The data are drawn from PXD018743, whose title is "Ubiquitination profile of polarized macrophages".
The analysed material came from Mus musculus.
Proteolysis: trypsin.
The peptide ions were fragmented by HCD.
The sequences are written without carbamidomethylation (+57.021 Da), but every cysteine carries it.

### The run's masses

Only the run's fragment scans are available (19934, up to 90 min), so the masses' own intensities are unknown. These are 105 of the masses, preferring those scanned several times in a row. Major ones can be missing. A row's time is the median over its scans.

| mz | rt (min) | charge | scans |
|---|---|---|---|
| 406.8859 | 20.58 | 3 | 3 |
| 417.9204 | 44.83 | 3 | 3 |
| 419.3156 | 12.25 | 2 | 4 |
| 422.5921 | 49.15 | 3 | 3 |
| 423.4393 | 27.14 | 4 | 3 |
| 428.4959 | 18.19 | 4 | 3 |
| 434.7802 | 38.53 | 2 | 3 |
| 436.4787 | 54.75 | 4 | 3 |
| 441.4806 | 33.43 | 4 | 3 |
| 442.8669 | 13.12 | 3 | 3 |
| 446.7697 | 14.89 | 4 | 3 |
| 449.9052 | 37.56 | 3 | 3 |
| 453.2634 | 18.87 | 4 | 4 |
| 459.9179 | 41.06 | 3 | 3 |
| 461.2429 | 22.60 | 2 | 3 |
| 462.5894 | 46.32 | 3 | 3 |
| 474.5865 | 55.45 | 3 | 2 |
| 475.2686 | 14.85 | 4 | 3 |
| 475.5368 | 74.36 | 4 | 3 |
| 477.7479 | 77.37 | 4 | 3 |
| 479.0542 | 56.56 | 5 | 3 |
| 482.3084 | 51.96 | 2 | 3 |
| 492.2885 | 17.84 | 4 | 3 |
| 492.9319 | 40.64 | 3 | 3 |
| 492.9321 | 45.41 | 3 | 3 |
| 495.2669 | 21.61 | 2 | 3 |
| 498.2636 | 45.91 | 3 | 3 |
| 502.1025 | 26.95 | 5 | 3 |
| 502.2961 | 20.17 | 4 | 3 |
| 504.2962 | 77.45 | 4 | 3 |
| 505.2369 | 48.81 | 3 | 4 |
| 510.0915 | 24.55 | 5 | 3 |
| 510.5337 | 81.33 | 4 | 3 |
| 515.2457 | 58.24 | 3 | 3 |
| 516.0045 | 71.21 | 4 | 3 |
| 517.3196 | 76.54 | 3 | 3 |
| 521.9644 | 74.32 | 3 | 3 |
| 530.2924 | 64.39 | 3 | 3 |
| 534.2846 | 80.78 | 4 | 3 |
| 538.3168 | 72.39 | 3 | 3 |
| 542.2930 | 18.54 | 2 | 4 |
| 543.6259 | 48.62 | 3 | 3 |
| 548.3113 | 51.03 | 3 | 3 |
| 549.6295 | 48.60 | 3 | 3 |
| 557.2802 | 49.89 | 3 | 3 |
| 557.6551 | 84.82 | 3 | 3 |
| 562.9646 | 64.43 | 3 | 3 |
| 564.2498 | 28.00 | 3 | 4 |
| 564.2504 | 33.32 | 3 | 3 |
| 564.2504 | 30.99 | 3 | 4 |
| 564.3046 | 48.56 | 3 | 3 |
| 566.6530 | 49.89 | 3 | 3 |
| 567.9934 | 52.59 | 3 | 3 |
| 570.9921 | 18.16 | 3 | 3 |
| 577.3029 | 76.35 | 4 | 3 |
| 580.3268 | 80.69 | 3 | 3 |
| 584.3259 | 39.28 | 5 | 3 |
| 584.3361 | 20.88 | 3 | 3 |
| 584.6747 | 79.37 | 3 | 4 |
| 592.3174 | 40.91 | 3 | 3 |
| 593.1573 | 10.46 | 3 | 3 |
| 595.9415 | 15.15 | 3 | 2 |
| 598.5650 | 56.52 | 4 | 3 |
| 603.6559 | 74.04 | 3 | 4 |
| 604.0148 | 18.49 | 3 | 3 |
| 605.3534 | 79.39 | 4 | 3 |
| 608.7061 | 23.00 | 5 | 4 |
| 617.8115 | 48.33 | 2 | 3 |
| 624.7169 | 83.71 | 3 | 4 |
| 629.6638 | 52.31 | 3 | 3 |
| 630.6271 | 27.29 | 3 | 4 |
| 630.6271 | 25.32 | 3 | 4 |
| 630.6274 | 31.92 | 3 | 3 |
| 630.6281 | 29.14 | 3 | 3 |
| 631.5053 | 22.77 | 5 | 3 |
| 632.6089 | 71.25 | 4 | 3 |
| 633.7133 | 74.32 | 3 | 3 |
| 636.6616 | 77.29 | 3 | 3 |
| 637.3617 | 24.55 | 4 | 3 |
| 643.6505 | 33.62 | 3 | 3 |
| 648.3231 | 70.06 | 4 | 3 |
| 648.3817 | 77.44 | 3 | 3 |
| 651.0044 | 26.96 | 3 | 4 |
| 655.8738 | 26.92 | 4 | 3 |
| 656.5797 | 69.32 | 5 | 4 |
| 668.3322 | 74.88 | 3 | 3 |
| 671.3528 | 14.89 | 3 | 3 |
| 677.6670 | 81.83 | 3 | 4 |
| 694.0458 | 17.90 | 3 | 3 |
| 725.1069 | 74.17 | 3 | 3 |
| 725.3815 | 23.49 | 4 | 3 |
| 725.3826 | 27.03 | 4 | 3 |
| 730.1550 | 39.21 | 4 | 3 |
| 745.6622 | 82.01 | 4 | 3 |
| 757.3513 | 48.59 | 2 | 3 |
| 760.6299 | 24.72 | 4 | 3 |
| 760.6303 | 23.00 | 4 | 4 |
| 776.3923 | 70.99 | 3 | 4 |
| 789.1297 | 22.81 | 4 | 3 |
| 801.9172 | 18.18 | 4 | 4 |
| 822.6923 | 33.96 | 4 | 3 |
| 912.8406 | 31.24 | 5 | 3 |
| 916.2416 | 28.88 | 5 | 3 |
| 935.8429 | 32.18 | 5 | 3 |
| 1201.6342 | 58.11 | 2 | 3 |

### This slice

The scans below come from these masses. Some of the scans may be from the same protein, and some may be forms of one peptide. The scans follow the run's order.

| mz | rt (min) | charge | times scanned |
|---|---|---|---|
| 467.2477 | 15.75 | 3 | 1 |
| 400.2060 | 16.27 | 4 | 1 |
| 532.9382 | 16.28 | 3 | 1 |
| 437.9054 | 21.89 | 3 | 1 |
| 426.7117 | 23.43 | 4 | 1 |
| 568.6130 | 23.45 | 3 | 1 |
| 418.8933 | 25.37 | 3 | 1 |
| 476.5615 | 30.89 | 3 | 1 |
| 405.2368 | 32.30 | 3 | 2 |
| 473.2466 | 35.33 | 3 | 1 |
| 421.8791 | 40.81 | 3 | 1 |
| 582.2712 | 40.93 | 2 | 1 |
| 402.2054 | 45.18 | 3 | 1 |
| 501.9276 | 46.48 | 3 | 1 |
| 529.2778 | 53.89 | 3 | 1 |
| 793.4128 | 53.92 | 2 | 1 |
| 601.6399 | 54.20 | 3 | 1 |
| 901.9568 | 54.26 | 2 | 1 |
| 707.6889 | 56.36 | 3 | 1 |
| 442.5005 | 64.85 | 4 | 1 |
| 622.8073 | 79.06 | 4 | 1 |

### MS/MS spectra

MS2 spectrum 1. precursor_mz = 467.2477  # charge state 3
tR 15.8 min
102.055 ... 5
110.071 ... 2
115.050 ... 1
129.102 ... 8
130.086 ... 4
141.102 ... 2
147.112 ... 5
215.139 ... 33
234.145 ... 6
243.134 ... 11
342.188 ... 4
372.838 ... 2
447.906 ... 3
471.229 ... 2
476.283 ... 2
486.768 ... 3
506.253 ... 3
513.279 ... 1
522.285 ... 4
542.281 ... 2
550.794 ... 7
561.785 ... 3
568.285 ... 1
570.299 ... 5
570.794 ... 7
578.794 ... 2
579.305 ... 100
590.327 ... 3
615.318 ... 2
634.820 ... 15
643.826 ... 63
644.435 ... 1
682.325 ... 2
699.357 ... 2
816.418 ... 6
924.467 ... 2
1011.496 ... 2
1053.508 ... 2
ID: LEGQRPENK(gg)SK - high, 99%
Source protein: Tyrosine-protein phosphatase non-receptor type 6 (Ptpn6, P29351)
Fragment matches:
ion	m/z
imm(E)	102.055
y1-H2O	129.102
y1-NH3	130.086
y1	147.112
a2	215.139
y2	234.145
b2	243.134
int GQR	342.188
int EGQR	471.229
y3	476.283
y7++	486.768
y8-NH3++	542.281
y8++	550.794
y9-H2O++	570.299
y9-NH3++	570.794
y9++	579.305
y4	590.327
y10-H2O++	634.820
y10++	643.826
y6	816.418

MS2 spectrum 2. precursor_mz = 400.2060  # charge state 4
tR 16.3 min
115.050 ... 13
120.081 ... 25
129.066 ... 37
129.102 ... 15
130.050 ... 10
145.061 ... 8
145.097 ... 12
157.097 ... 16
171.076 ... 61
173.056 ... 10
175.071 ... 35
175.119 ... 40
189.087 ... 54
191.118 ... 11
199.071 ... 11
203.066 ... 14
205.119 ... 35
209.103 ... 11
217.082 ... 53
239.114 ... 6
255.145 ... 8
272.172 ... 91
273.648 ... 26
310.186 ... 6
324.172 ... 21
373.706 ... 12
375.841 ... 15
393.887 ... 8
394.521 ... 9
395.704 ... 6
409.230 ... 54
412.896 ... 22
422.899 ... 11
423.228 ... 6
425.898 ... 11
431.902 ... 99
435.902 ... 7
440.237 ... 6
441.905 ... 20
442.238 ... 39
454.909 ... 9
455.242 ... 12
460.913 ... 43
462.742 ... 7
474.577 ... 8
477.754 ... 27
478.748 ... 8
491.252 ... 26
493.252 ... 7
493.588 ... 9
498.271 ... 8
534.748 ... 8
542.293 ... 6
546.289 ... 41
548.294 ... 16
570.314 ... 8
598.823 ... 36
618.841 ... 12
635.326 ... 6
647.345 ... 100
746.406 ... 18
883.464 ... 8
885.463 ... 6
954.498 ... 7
ID: TDSPK(gg)AHVTHHPR with an M+1 precursor - high, 99%
Source protein: H-2 class I histocompatibility antigen, D-B alpha chain (H2-D1, P01899) (or a close relative)
Fragment matches:
ion	m/z
int DS-CO	175.071
y1	175.119
a2	189.087
b2-H2O	199.071
int DS	203.066
y3++	205.119
int AH	209.103
b2	217.082
int TH	239.114
y2-NH3	255.145
y2	272.172
y4++	273.648
y5++	324.172
y6++	373.706
y3	409.230
y10+++	431.902
y7++	442.238
y11+++	460.913
y8++	477.754
y4	546.289
int PK(gg)AH	548.294
y9++	598.823
y6	746.406
y7	883.464
y8	954.498

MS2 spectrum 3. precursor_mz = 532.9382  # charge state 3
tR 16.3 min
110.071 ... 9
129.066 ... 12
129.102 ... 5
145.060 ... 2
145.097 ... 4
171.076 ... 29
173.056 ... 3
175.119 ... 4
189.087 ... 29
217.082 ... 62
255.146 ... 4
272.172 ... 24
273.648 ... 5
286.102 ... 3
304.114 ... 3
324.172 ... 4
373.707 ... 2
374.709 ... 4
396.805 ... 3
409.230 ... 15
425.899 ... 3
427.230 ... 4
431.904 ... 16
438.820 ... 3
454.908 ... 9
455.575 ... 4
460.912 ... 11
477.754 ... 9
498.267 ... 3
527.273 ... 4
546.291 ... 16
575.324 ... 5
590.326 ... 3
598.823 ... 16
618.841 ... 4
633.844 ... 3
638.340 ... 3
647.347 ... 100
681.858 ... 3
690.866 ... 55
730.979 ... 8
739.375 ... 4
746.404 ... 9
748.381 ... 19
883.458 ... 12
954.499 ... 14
ID: TDSPK(gg)AHVTHHPR - high, 99%
Source protein: H-2 class I histocompatibility antigen, D-B alpha chain (H2-D1, P01899) (or a close relative)
Fragment matches:
ion	m/z
imm(H)	110.071
y1	175.119
a2	189.087
b2	217.082
y2-NH3	255.146
y2	272.172
y4++	273.648
b3-H2O	286.102
b3	304.114
y5++	324.172
y6++	373.707
y3	409.230
int SPK(gg)	427.230
y10+++	431.904
y11+++	460.912
y8++	477.754
int SPK(gg)A	498.267
y4	546.291
y9++	598.823
y10-H2O++	638.340
y11-H2O++	681.858
y11++	690.866
y12-H2O++	739.375
y6	746.404
y12++	748.381
y7	883.458
y8	954.499

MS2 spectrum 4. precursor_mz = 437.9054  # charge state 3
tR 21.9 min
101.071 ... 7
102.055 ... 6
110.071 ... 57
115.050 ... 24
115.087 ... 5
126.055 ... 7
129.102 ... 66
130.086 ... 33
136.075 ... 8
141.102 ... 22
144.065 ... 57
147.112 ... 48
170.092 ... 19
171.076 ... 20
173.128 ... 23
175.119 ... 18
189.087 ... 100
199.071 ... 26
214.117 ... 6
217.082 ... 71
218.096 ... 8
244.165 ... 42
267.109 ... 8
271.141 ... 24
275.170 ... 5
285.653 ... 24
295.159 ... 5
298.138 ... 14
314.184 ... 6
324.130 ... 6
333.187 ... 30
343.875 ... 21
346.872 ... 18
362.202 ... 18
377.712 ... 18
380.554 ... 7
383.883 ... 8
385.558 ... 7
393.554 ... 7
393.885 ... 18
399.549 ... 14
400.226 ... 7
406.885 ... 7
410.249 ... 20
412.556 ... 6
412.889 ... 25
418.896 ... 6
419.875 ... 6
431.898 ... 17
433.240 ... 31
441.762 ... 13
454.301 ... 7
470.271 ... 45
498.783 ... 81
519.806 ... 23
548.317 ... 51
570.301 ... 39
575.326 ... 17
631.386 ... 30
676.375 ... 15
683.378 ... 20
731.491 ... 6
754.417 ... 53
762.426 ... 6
ID: DTVK(gg)ALHASGAK - high, 99%
Source protein: Carbonyl reductase [NADPH] 2 (Cbr2, P08074)
Fragment matches:
ion	m/z
imm(H)	110.071
y1-H2O	129.102
y1-NH3	130.086
y1	147.112
a2	189.087
b2-H2O	199.071
b2	217.082
y3	275.170
y6++	285.653
b3-H2O	298.138
int K(gg)A	314.184
y7-H2O++	333.187
y4	362.202
y8++	377.712
precursor-H2O+++	431.898
y5	433.240
y9++	498.783
y10++	548.317
y6	570.301
y7	683.378
y8	754.417

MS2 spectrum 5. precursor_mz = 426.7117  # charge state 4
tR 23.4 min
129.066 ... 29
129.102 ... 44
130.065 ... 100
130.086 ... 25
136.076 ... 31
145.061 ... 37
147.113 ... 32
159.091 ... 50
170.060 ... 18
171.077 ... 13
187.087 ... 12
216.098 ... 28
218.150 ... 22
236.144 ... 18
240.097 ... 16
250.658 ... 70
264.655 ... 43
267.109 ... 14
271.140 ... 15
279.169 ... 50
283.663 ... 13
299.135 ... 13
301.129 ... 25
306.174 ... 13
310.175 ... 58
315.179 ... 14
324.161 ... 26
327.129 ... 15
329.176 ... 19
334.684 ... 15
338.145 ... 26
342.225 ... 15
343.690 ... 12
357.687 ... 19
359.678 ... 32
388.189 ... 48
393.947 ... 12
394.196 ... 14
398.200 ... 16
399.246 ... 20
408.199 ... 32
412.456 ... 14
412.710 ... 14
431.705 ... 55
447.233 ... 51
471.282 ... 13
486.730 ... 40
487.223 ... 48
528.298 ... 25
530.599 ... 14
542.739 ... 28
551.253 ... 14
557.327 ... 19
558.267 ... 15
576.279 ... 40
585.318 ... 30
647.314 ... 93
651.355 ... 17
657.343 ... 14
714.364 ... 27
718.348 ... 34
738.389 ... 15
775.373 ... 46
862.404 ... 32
ID: RK(gg)WEQSGAAEHYK - high, 99%
Source protein: H-2 class I histocompatibility antigen, D-B alpha chain (H2-D1, P01899)
Fragment matches:
ion	m/z
int GA	129.066
y1-H2O	129.102
y1-NH3	130.086
imm(Y)	136.076
int SG	145.061
y1	147.113
imm(W)	159.091
int QS	216.098
int EH	267.109
int HY	301.129
y2	310.175
y5++	324.161
int AEH	338.145
b4++	357.687
y6++	359.678
y7++	388.189
b2	399.246
b5-H2O++	412.710
y8++	431.705
y3	447.233
y9-H2O++	486.730
y9-NH3++	487.223
y10-H2O++	551.253
a3	557.327
y4-H2O	558.267
y4	576.279
b3	585.318
y5	647.314
b4	714.364
y6	718.348
y7	775.373
y8	862.404

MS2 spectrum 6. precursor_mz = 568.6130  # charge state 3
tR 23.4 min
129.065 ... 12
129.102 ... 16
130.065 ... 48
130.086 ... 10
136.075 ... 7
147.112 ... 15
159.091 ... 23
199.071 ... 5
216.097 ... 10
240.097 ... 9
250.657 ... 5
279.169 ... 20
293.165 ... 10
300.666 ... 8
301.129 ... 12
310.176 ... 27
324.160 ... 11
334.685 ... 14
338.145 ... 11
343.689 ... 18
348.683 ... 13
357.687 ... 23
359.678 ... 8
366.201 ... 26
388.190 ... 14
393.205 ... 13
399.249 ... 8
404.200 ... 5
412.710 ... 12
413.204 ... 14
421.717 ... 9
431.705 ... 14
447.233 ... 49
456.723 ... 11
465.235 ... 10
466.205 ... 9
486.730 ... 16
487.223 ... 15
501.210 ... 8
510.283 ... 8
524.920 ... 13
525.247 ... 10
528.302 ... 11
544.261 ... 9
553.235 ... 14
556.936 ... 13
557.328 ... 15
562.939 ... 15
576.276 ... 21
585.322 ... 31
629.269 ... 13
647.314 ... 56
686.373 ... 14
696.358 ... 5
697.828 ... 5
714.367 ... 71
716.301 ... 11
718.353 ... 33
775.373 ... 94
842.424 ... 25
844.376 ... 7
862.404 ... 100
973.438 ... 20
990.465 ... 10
Same neutral mass as scan 5, at another charge and at about the same time. The peaks in common include that scan's y5, y5++, y6, y6++, y7, y7++, y8 and y8++.
ID: RK(gg)WEQSGAAEHYK - high, 99%
Source protein: H-2 class I histocompatibility antigen, D-B alpha chain (H2-D1, P01899)
Fragment matches:
ion	m/z
int GA	129.065
y1-H2O	129.102
y1-NH3	130.086
imm(Y)	136.075
y1	147.112
imm(W)	159.091
int QS	216.097
b3++	293.165
int HY	301.129
y2	310.176
y5++	324.160
int AEH	338.145
b4-H2O++	348.683
b4++	357.687
y6++	359.678
y7++	388.190
b2	399.249
b5-H2O++	412.710
b5-NH3++	413.204
b5++	421.717
y8++	431.705
y3	447.233
b6-NH3++	456.723
b6++	465.235
y9-H2O++	486.730
y9-NH3++	487.223
int AEHY	501.210
a3	557.328
precursor-NH3+++	562.939
y4	576.276
b3	585.322
y5	647.314
a4	686.373
b4-H2O	696.358
b11++	697.828
b4	714.367
y6	718.353
y7	775.373
b5	842.424
y8	862.404
y9-NH3	973.438
y9	990.465

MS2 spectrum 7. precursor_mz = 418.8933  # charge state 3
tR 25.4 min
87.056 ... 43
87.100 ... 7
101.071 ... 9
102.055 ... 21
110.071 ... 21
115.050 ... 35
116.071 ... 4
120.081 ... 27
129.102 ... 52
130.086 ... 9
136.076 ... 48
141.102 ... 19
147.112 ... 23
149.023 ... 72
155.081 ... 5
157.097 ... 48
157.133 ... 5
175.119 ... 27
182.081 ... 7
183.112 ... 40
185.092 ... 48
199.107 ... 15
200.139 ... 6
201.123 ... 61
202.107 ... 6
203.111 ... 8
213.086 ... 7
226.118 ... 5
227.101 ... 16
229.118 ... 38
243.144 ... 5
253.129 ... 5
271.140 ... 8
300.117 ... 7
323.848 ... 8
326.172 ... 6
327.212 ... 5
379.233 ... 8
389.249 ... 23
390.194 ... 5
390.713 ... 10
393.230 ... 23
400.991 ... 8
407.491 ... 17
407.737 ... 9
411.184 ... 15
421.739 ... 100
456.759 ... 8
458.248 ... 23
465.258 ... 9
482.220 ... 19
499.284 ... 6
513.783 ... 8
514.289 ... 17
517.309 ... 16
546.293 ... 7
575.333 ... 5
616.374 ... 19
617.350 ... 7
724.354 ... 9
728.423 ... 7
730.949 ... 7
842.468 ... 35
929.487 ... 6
ID: unknown

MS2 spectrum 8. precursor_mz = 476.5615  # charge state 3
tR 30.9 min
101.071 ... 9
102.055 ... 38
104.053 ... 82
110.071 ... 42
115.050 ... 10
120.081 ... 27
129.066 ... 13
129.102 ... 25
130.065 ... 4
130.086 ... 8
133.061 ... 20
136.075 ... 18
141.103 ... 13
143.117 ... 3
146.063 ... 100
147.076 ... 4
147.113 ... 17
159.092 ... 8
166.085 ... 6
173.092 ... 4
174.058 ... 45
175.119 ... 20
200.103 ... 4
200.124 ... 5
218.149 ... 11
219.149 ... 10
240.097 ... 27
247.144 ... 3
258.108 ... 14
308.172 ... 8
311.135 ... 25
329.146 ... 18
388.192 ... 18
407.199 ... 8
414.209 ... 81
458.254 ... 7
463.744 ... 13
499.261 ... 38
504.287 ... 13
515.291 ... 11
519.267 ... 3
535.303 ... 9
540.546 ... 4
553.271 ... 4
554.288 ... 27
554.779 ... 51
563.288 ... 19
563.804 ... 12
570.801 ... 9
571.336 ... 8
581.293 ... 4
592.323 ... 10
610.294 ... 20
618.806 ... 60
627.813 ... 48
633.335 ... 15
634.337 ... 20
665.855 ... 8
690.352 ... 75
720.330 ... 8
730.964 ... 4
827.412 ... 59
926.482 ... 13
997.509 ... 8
ID: (ac)-MEQAVHGESK(gg)R - high, 99%
Source protein: Sterol-4-alpha-carboxylate 3-dehydrogenase, decarboxylating (Nsdhl, Q9R1J0)
Fragment matches:
ion	m/z
imm(Q)	101.071
imm(E)	102.055
imm(M)	104.053
imm(H)	110.071
a1	146.063
b1	174.058
y1	175.119
int QA	200.103
int EQ-H2O	240.097
int EQ	258.108
int AVH	308.172
int EQA-H2O	311.135
int EQA	329.146
y6++	414.209
y7++	463.744
y8++	499.261
y3	504.287
y9-H2O++	554.288
y9-NH3++	554.779
y9++	563.288
y10-H2O++	618.806
y10++	627.813
y4	633.335
y5	690.352
y6	827.412
y7	926.482
y8	997.509

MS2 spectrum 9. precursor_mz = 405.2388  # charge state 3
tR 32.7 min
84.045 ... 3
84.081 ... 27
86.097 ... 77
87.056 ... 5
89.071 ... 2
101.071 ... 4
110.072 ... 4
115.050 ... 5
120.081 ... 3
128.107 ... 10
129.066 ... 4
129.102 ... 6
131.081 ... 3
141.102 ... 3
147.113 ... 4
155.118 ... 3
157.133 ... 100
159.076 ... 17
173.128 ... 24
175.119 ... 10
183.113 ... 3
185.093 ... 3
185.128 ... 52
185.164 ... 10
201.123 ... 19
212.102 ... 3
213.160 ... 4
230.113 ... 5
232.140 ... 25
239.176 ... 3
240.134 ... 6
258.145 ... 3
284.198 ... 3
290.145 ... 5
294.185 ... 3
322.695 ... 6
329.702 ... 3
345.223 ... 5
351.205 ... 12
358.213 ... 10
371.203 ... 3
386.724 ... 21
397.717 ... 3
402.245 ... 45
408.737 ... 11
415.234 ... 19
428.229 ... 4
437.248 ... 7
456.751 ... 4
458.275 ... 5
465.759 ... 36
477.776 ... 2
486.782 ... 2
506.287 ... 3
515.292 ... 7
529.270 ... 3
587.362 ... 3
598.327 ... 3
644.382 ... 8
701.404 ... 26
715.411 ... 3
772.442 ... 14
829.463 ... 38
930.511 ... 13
ID: ALVTGAGK(gg)GIGR - high, 99%
Source protein: Carbonyl reductase [NADPH] 2 (Cbr2, P08074) (or a close relative)
Fragment matches:
ion	m/z
imm(L/I)	86.097
int GA-CO	101.071
int GA	129.066
int TG-CO	131.081
a2	157.133
int TG	159.076
int VT-CO	173.128
y1	175.119
int VT-H2O	183.113
b2	185.128
int LV-CO	185.164
int VT	201.123
int TGA-H2O	212.102
int LV	213.160
int TGA	230.113
y2	232.140
int VTG-H2O	240.134
int VTG	258.145
b3	284.198
y5++	322.695
y3	345.223
y6++	351.205
int AGK(gg)	371.203
y7++	386.724
y4	402.245
y8++	415.234
y9-H2O++	456.751
y9++	465.759
y10-H2O++	506.287
y10++	515.292
y5	644.382
y6	701.404
y7	772.442
y8	829.463
y9	930.511

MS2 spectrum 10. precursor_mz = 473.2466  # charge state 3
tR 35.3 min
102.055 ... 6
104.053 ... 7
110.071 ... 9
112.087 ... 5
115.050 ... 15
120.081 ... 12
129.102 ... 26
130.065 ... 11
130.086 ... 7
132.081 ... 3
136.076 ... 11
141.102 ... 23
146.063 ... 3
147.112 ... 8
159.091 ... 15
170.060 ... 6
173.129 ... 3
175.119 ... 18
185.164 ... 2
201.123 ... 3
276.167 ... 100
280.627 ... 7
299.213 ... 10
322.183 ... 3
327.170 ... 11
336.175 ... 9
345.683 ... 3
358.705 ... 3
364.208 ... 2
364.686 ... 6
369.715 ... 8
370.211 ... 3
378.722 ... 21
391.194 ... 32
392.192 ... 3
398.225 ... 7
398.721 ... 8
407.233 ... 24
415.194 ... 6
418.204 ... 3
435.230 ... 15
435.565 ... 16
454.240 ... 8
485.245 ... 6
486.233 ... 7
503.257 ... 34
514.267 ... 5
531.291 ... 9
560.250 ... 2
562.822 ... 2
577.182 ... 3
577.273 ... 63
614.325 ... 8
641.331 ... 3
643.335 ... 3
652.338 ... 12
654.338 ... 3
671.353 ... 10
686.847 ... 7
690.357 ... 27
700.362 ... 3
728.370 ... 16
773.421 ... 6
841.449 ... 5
ID: EREAK(gg)LWDTR - fairly high, 90%
Source protein: Coronin-7 (Coro7, Q9D2V7)
Fragment matches:
ion	m/z
a1	102.055
imm(R-NH3)	112.087
imm(W)	159.091
y1	175.119
y2	276.167
y4-NH3++	280.627
y5++	345.683
b5++	364.686
y3	391.194
b3	415.194
b4	486.233
b7++	514.267
y4-NH3	560.250
y4	577.273
y5	690.357
b5	728.370
b6	841.449

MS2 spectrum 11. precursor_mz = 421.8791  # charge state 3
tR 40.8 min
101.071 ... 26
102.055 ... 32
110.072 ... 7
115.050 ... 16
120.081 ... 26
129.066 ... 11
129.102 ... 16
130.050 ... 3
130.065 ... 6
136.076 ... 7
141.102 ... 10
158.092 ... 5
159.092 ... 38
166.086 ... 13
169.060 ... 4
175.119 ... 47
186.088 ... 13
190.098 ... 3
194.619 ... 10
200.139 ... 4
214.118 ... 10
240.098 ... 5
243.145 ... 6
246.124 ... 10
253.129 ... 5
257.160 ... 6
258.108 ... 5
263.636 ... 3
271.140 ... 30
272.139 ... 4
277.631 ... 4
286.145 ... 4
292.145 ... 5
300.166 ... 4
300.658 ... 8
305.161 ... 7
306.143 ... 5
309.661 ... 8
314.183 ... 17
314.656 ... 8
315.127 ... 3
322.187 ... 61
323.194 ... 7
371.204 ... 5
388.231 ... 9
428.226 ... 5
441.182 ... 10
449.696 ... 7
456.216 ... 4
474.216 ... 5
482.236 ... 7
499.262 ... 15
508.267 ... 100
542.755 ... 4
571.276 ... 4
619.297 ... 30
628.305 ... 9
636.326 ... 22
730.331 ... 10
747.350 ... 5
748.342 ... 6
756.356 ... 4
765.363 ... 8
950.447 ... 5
ID: AK(gg)GQEQWFR - high, 99%
Source protein: H-2 class I histocompatibility antigen, D-B alpha chain (H2-D1, P01899) (or a close relative)
Fragment matches:
ion	m/z
imm(Q)	101.071
imm(E)	102.055
imm(F)	120.081
y1-NH3	158.092
imm(W)	159.092
y1	175.119
int GQ	186.088
int QE-H2O	240.098
y3-NH3++	246.124
int QE	258.108
int K(gg)G	300.166
y2-NH3	305.161
b5-NH3++	306.143
b2	314.183
b5++	314.656
y2	322.187
b3	371.204
int K(gg)GQ	428.226
b4-NH3	482.236
b4	499.262
y3	508.267
y4-NH3	619.297
b5	628.305
y4	636.326
y5-H2O	747.350
y5-NH3	748.342
b6	756.356
y5	765.363
y7	950.447

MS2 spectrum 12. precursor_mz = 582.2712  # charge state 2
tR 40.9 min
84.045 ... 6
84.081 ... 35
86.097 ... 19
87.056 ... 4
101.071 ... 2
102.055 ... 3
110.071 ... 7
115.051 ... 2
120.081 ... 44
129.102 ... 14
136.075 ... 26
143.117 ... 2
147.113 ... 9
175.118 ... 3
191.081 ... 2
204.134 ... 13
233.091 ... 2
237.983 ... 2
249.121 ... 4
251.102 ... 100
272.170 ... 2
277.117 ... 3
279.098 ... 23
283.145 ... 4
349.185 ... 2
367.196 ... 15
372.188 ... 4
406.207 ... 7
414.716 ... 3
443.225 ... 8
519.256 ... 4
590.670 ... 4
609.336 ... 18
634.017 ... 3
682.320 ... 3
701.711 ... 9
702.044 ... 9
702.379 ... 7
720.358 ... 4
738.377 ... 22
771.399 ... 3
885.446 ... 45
ID: DYFEK(gg)YGK - high, 99%
Source protein: Heterogeneous nuclear ribonucleoprotein A3 (Hnrnpa3, Q8BG05)
Fragment matches:
ion	m/z
imm(E-H2O)	84.045
imm(K-NH3)	84.081
imm(E)	102.055
imm(F)	120.081
y1-H2O	129.102
imm(Y)	136.075
y1	147.113
y2	204.134
int FE-CO	249.121
a2	251.102
int FE	277.117
b2	279.098
y3-H2O	349.185
y3	367.196
int EK(gg)	372.188
int K(gg)Y	406.207
y6++	443.225
int FEK(gg)	519.256
y4	609.336
int YFEK(gg)	682.320
y5	738.377
y6	885.446

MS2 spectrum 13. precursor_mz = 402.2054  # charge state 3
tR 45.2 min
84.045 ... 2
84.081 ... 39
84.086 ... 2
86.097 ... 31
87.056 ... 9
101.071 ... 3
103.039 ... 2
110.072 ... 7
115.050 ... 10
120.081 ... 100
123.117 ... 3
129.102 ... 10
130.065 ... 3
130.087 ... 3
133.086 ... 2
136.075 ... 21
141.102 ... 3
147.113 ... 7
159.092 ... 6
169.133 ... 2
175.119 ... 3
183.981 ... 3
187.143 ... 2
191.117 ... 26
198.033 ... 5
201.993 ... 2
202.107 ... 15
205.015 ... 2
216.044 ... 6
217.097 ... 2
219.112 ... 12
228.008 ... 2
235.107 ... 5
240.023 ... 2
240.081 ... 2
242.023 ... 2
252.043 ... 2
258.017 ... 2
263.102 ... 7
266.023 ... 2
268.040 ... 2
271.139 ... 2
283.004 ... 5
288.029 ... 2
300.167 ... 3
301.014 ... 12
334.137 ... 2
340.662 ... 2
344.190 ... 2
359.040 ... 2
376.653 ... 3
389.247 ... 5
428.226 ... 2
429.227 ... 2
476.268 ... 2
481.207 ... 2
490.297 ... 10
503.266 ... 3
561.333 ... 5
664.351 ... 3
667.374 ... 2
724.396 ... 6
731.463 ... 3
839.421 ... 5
ID: FAFDYATK(gg)K - high, 99%
Source protein: Isocitrate dehydrogenase [NAD] subunit, mitochondrial (Idh3b, Q91VA7)
Fragment matches:
ion	m/z
imm(K-NH3)	84.081
imm(F)	120.081
y1-H2O	129.102
y1-NH3	130.087
imm(Y)	136.075
y1	147.113
a2	191.117
b2	219.112
int YA	235.107
int FD	263.102
int AFD	334.137
int TK(gg)	344.190
y2	389.247
b4	481.207
y3	490.297
y4	561.333
y5	724.396
y6	839.421

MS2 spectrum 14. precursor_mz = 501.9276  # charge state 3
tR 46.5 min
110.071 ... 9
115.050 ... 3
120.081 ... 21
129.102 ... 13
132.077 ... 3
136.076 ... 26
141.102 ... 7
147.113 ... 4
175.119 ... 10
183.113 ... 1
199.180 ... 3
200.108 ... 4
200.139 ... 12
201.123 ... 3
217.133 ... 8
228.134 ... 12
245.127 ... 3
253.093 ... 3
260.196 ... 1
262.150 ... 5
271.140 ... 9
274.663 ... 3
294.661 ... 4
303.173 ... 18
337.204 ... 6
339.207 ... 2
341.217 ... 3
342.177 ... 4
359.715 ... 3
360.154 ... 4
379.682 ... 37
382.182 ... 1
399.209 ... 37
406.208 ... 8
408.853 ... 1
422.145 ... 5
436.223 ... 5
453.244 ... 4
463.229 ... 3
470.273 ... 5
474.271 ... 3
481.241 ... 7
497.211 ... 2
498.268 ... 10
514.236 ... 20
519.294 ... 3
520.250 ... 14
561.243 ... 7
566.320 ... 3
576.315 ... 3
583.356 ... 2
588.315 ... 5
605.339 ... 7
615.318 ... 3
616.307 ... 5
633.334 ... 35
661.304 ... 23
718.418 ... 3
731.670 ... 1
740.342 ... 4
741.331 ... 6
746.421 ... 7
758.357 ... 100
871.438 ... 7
ID: YK(gg)NILPFDHSR - high, 99%
Source protein: Tyrosine-protein phosphatase non-receptor type 6 (Ptpn6, P29351)
Fragment matches:
ion	m/z
imm(H)	110.071
imm(F)	120.081
imm(Y)	136.076
y1	175.119
y3++	200.108
int NI-CO	200.139
int NI	228.134
y2-NH3	245.127
int DH	253.093
y2	262.150
int NIL	341.217
int PFD	360.154
y6++	379.682
y3-NH3	382.182
y3	399.209
b2	406.208
y7++	436.223
int K(gg)NI	470.273
y4-NH3	497.211
y4	514.236
b3	520.250
int K(gg)NIL	583.356
a4	605.339
b4-H2O	615.318
b4-NH3	616.307
b4	633.334
y5	661.304
y6-H2O	740.342
y6-NH3	741.331
b5	746.421
y6	758.357
y7	871.438

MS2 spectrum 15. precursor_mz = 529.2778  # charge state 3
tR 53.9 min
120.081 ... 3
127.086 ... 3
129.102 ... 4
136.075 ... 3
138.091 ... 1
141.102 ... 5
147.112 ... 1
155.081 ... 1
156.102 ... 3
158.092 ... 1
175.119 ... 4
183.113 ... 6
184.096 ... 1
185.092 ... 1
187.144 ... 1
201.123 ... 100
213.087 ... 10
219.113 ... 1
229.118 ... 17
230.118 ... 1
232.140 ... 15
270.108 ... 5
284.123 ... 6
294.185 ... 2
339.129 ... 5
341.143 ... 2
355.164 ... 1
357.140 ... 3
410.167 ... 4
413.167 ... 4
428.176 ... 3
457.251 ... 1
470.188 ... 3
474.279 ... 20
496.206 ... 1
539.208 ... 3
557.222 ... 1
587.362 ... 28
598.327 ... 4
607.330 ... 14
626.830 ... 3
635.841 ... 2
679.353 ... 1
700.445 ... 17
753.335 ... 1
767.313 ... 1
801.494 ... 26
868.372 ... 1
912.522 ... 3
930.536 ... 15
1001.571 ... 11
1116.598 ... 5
ID: DLSGPDAETLLK(gg)GR - high, 99%
Source protein: Tyrosine-protein phosphatase non-receptor type 6 (Ptpn6, P29351)
Fragment matches:
ion	m/z
int GP-CO	127.086
int GP	155.081
y1-NH3	158.092
y1	175.119
int PD-CO	185.092
a2	201.123
int PD	213.087
b2	229.118
y2	232.140
int GPD	270.108
int PDA	284.123
y4++	294.185
int GPDA	341.143
b4-H2O	355.164
int SGPD	357.140
int PDAE	413.167
y3-NH3	457.251
y3	474.279
y4	587.362
y10-H2O++	598.327
y10++	607.330
y11-H2O++	626.830
y11++	635.841
y12++	679.353
y5	700.445
b8-H2O	767.313
y6	801.494
b9-H2O	868.372
y7-H2O	912.522
y7	930.536
y8	1001.571
y9	1116.598

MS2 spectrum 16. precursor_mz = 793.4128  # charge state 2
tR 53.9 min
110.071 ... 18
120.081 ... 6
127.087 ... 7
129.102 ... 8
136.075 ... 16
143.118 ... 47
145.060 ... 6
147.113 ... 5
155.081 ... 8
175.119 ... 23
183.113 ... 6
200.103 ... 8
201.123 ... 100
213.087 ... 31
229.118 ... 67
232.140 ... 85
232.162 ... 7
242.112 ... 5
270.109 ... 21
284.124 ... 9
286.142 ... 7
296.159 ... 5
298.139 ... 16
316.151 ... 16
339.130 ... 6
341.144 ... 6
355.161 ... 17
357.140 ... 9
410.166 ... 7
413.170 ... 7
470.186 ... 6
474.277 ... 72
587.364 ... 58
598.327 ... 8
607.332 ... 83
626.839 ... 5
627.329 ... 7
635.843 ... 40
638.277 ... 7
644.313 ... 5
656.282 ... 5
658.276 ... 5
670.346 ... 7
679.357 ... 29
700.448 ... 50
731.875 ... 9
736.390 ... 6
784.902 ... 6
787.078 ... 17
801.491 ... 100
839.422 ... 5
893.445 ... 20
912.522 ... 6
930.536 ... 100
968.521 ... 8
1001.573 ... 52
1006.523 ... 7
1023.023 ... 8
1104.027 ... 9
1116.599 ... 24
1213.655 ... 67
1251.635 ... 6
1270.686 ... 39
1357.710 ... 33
The same neutral mass as scan 15, in a different charge state and at about the same time. The peaks in common include that scan's y5, y6, y7, y8, y9, y10++, y11++ and y12++.
ID: DLSGPDAETLLK(gg)GR - high, 99%
Source protein: Tyrosine-protein phosphatase non-receptor type 6 (Ptpn6, P29351)
Fragment matches:
ion	m/z
int GP-CO	127.087
int SG	145.060
int GP	155.081
y1	175.119
a2	201.123
int PD	213.087
b2	229.118
y2	232.140
int SGP	242.112
int GPD	270.109
int PDA	284.124
b3-H2O	298.139
b3	316.151
int GPDA	341.144
b4-H2O	355.161
int SGPD	357.140
int PDAE	413.170
y3	474.277
y4	587.364
y10-H2O++	598.327
y10++	607.332
y11-H2O++	626.839
y11-NH3++	627.329
y11++	635.843
b7-H2O	638.277
b7	656.282
y12-H2O++	670.346
y12++	679.357
y5	700.448
precursor-NH3++	784.902
y6	801.491
y7-H2O	912.522
y7	930.536
y8	1001.573
y9	1116.599
y10	1213.655
y11	1270.686
y12	1357.710

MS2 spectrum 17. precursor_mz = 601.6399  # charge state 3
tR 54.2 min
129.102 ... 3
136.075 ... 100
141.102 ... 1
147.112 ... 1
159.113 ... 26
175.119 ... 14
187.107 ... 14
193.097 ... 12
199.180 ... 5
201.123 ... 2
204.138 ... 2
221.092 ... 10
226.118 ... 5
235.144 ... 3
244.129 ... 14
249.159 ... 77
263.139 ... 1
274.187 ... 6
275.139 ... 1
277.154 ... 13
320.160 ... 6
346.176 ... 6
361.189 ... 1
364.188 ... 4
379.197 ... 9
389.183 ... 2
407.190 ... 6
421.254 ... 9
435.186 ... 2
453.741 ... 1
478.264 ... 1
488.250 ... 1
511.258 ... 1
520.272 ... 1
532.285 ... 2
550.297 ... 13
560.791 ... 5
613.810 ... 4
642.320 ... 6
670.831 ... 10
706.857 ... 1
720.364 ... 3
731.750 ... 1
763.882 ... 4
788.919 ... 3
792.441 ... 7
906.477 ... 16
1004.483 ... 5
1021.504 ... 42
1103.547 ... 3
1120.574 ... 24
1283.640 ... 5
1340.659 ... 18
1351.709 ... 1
ID: YISVGYVDNK(gg)EFVR - high, 99%
Source protein: H-2 class I histocompatibility antigen, D-B alpha chain (H2-D1, P01899) (or a close relative)
Fragment matches:
ion	m/z
imm(Y)	136.075
int SV-CO	159.113
y1	175.119
int SV	187.107
int GY-CO	193.097
int IS	201.123
int GY	221.092
int SVG-H2O	226.118
int YV-CO	235.144
int SVG	244.129
a2	249.159
int YV	263.139
y2	274.187
b2	277.154
int VGY	320.160
b3-H2O	346.176
b3	364.188
int SVGY	407.190
y3	421.254
int GYVD	435.186
y6++	453.741
y7++	511.258
b5	520.272
y4-H2O	532.285
y4	550.297
y8++	560.791
y9++	642.320
y10++	670.831
y11++	720.364
y12++	763.882
y5	792.441
y6	906.477
y7-NH3	1004.483
y7	1021.504
y8-NH3	1103.547
y8	1120.574
y9	1283.640
y10	1340.659

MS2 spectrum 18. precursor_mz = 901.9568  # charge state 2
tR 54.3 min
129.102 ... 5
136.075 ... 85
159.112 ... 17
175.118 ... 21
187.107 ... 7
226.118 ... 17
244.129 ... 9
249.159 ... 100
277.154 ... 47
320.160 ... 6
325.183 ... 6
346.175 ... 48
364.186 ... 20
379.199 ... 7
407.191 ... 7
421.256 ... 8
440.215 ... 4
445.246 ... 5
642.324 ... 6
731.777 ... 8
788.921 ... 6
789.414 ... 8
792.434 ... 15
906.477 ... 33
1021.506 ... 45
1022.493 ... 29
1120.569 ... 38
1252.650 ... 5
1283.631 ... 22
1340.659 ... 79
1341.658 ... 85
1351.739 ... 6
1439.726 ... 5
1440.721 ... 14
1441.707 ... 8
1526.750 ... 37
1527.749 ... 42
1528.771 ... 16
The same neutral mass as scan 17, in a different charge state and at about the same time. The peaks in common include scan 17's y3, y5, y6, y7, y8, y9, y9++ and y10.
ID: YISVGYVDNK(gg)EFVR - high, 99%
Source protein: H-2 class I histocompatibility antigen, D-B alpha chain (H2-D1, P01899) (or a close relative)
Fragment matches:
ion	m/z
imm(Y)	136.075
int SV-CO	159.112
y1	175.118
int SV	187.107
int SVG-H2O	226.118
int SVG	244.129
a2	249.159
b2	277.154
int VGY	320.160
b3-H2O	346.175
b3	364.186
int SVGY	407.191
y3	421.256
b4-H2O	445.246
y9++	642.324
y5	792.434
y6	906.477
y7	1021.506
y8	1120.569
y9	1283.631
y10	1340.659
y10 isotope	1341.658
y11	1439.726
y12	1526.750
y12 isotope	1527.749

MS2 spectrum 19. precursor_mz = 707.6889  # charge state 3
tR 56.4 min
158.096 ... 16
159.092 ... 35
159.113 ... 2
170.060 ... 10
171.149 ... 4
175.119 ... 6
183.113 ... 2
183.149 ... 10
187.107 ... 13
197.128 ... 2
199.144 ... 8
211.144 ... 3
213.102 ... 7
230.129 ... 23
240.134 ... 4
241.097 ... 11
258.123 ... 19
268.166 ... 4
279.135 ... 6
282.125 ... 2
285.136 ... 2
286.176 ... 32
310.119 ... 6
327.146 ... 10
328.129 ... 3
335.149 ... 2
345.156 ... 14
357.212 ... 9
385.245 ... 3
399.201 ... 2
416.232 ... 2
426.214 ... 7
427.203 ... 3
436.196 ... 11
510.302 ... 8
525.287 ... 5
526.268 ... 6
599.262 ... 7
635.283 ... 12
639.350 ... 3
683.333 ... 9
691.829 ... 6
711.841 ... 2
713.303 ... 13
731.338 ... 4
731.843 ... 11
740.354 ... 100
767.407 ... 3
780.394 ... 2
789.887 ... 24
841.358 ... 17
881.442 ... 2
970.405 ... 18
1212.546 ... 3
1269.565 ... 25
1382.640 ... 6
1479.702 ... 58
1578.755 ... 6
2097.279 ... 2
ID: WASVVVPLGK(gg)EQNYTCR - high, 99%
Source protein: H-2 class I histocompatibility antigen, D-B alpha chain (H2-D1, P01899) (or a close relative)
Fragment matches:
ion	m/z
imm(W)	159.092
int SV-CO	159.113
int VV-CO	171.149
y1	175.119
int PL-CO	183.149
int SV	187.107
int VP	197.128
int VV	199.144
int PL	211.144
a2	230.129
b2	258.123
int PLG	268.166
int SVV	286.176
b3-H2O	327.146
y2	335.149
b3	345.156
int ASVV	357.212
int SVVV	385.245
b4-H2O	426.214
y3	436.196
int PLGK(gg)	510.302
b5-H2O	525.287
y4	599.262
y9++	635.283
int PLGK(gg)E	639.350
y10++	691.829
y5	713.303
y11-NH3++	731.843
y11++	740.354
int PLGK(gg)EQ	767.407
y12++	789.887
y6	841.358
y7	970.405
y8	1212.546
y9	1269.565
y10	1382.640
y11	1479.702
y12	1578.755

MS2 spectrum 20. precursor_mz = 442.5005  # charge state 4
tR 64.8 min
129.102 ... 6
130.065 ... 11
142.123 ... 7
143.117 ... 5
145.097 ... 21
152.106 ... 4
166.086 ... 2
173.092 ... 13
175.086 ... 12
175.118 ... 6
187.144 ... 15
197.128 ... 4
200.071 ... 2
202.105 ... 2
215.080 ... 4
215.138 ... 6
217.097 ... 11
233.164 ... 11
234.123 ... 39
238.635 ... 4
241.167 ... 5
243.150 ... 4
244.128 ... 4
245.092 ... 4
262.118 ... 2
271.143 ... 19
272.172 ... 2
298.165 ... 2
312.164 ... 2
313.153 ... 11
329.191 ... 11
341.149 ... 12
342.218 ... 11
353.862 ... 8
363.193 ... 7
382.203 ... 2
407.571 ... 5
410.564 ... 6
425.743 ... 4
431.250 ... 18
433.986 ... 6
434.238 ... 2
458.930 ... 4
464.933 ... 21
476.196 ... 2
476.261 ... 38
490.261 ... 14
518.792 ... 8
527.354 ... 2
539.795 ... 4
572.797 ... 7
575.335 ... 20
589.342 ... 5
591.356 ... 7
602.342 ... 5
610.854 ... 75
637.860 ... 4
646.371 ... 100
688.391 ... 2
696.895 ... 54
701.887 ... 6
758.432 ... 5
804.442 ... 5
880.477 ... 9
ID: NFLTAAIRPHGIFGPR - high, 99%
Source protein: Sterol-4-alpha-carboxylate 3-dehydrogenase, decarboxylating (Nsdhl, Q9R1J0)
Fragment matches:
ion	m/z
int TA-CO	145.097
int TA	173.092
y1	175.118
int LT-CO	187.144
int LT-H2O	197.128
int LT	215.138
a2	234.123
y4++	238.635
int TAA	244.128
b2-NH3	245.092
b2	262.118
y2	272.172
y3-NH3	312.164
y3	329.191
y11+++	407.571
b12+++	431.250
y13+++	464.933
y4	476.261
y9++	518.792
y10++	575.335
y5	589.342
y11-NH3++	602.342
y11++	610.854
y6	646.371
y13++	696.895
y8	880.477

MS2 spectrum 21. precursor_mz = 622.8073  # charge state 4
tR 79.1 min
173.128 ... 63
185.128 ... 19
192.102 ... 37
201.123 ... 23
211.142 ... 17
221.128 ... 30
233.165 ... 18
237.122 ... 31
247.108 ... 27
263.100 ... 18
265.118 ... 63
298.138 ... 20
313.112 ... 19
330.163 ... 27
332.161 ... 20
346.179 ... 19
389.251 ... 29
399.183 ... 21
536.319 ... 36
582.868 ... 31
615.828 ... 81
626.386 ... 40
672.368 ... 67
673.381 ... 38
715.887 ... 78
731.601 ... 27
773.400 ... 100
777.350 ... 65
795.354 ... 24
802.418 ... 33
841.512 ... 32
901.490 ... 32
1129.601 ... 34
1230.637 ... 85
ID: YTVGGSETFDSLTDLVEHFK(gg)K with an M+1 precursor - high, 99%
Source protein: Tyrosine-protein phosphatase non-receptor type 6 (Ptpn6, P29351)
Fragment matches:
ion	m/z
int TV-CO	173.128
int TV	201.123
a2	237.122
b2-H2O	247.108
b2	265.118
b3-H2O	346.179
y2	389.251
y3	536.319
y9++	615.828
y10++	672.368
y4	673.381
y11++	715.887
y12++	773.400
b8	795.354
y5	802.418
y6	901.490
y8	1129.601

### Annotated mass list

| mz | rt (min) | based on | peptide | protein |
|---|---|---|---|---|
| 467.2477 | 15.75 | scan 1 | LEGQRPENK(gg)SK | Ptpn6 |
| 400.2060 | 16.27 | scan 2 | TDSPK(gg)AHVTHHPR with an M+1 precursor | H2-D1 (or a close relative) |
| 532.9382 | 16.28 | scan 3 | TDSPK(gg)AHVTHHPR | H2-D1 (or a close relative) |
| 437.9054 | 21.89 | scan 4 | DTVK(gg)ALHASGAK | Cbr2 |
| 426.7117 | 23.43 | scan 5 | RK(gg)WEQSGAAEHYK | H2-D1 |
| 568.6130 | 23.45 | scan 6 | RK(gg)WEQSGAAEHYK | H2-D1 |
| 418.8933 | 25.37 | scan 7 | not assigned | - |
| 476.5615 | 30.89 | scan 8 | (ac)-MEQAVHGESK(gg)R | Nsdhl |
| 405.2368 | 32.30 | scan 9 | ALVTGAGK(gg)GIGR | Cbr2 (or a close relative) |
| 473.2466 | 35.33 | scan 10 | EREAK(gg)LWDTR | Coro7 |
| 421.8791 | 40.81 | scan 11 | AK(gg)GQEQWFR | H2-D1 (or a close relative) |
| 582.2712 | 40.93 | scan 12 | DYFEK(gg)YGK | Hnrnpa3 |
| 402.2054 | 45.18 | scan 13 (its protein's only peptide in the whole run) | FAFDYATK(gg)K | Idh3b (rests on one peptide) |
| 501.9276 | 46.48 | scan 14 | YK(gg)NILPFDHSR | Ptpn6 |
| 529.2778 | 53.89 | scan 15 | DLSGPDAETLLK(gg)GR | Ptpn6 |
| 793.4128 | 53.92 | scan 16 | DLSGPDAETLLK(gg)GR | Ptpn6 |
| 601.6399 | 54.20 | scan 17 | YISVGYVDNK(gg)EFVR | H2-D1 (or a close relative) |
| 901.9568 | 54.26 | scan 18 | YISVGYVDNK(gg)EFVR | H2-D1 (or a close relative) |
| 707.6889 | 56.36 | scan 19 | WASVVVPLGK(gg)EQNYTCR | H2-D1 (or a close relative) |
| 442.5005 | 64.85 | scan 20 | NFLTAAIRPHGIFGPR | Nsdhl |
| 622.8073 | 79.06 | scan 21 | YTVGGSETFDSLTDLVEHFK(gg)K with an M+1 precursor | Ptpn6 |

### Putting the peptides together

- Scans 1, 14, 15, 16 and 21: 4 peptides of Tyrosine-protein phosphatase non-receptor type 6 (Ptpn6, P29351). These scans cover residues 8-21, 176-196, 263-273 and 276-286 of its 595 residues.
- Scans 2, 3, 5, 6, 11, 17, 18 and 19: 5 peptides of H-2 class I histocompatibility antigen, D-B alpha chain (H2-D1, P01899). These scans cover residues 46-59, 91-99, 169-181, 206-218 and 268-284 of its 362 residues. 4 of the peptides could also come from a close relative.
- Scans 4 and 9: 2 peptides of Carbonyl reductase [NADPH] 2 (Cbr2, P08074). These scans cover residues 10-33 of its 244 residues. 1 of the peptides could also come from a close relative.
- Scans 8 and 20: 2 peptides of Sterol-4-alpha-carboxylate 3-dehydrogenase, decarboxylating (Nsdhl, Q9R1J0). These scans cover residues 1-11 and 181-196 of its 362 residues.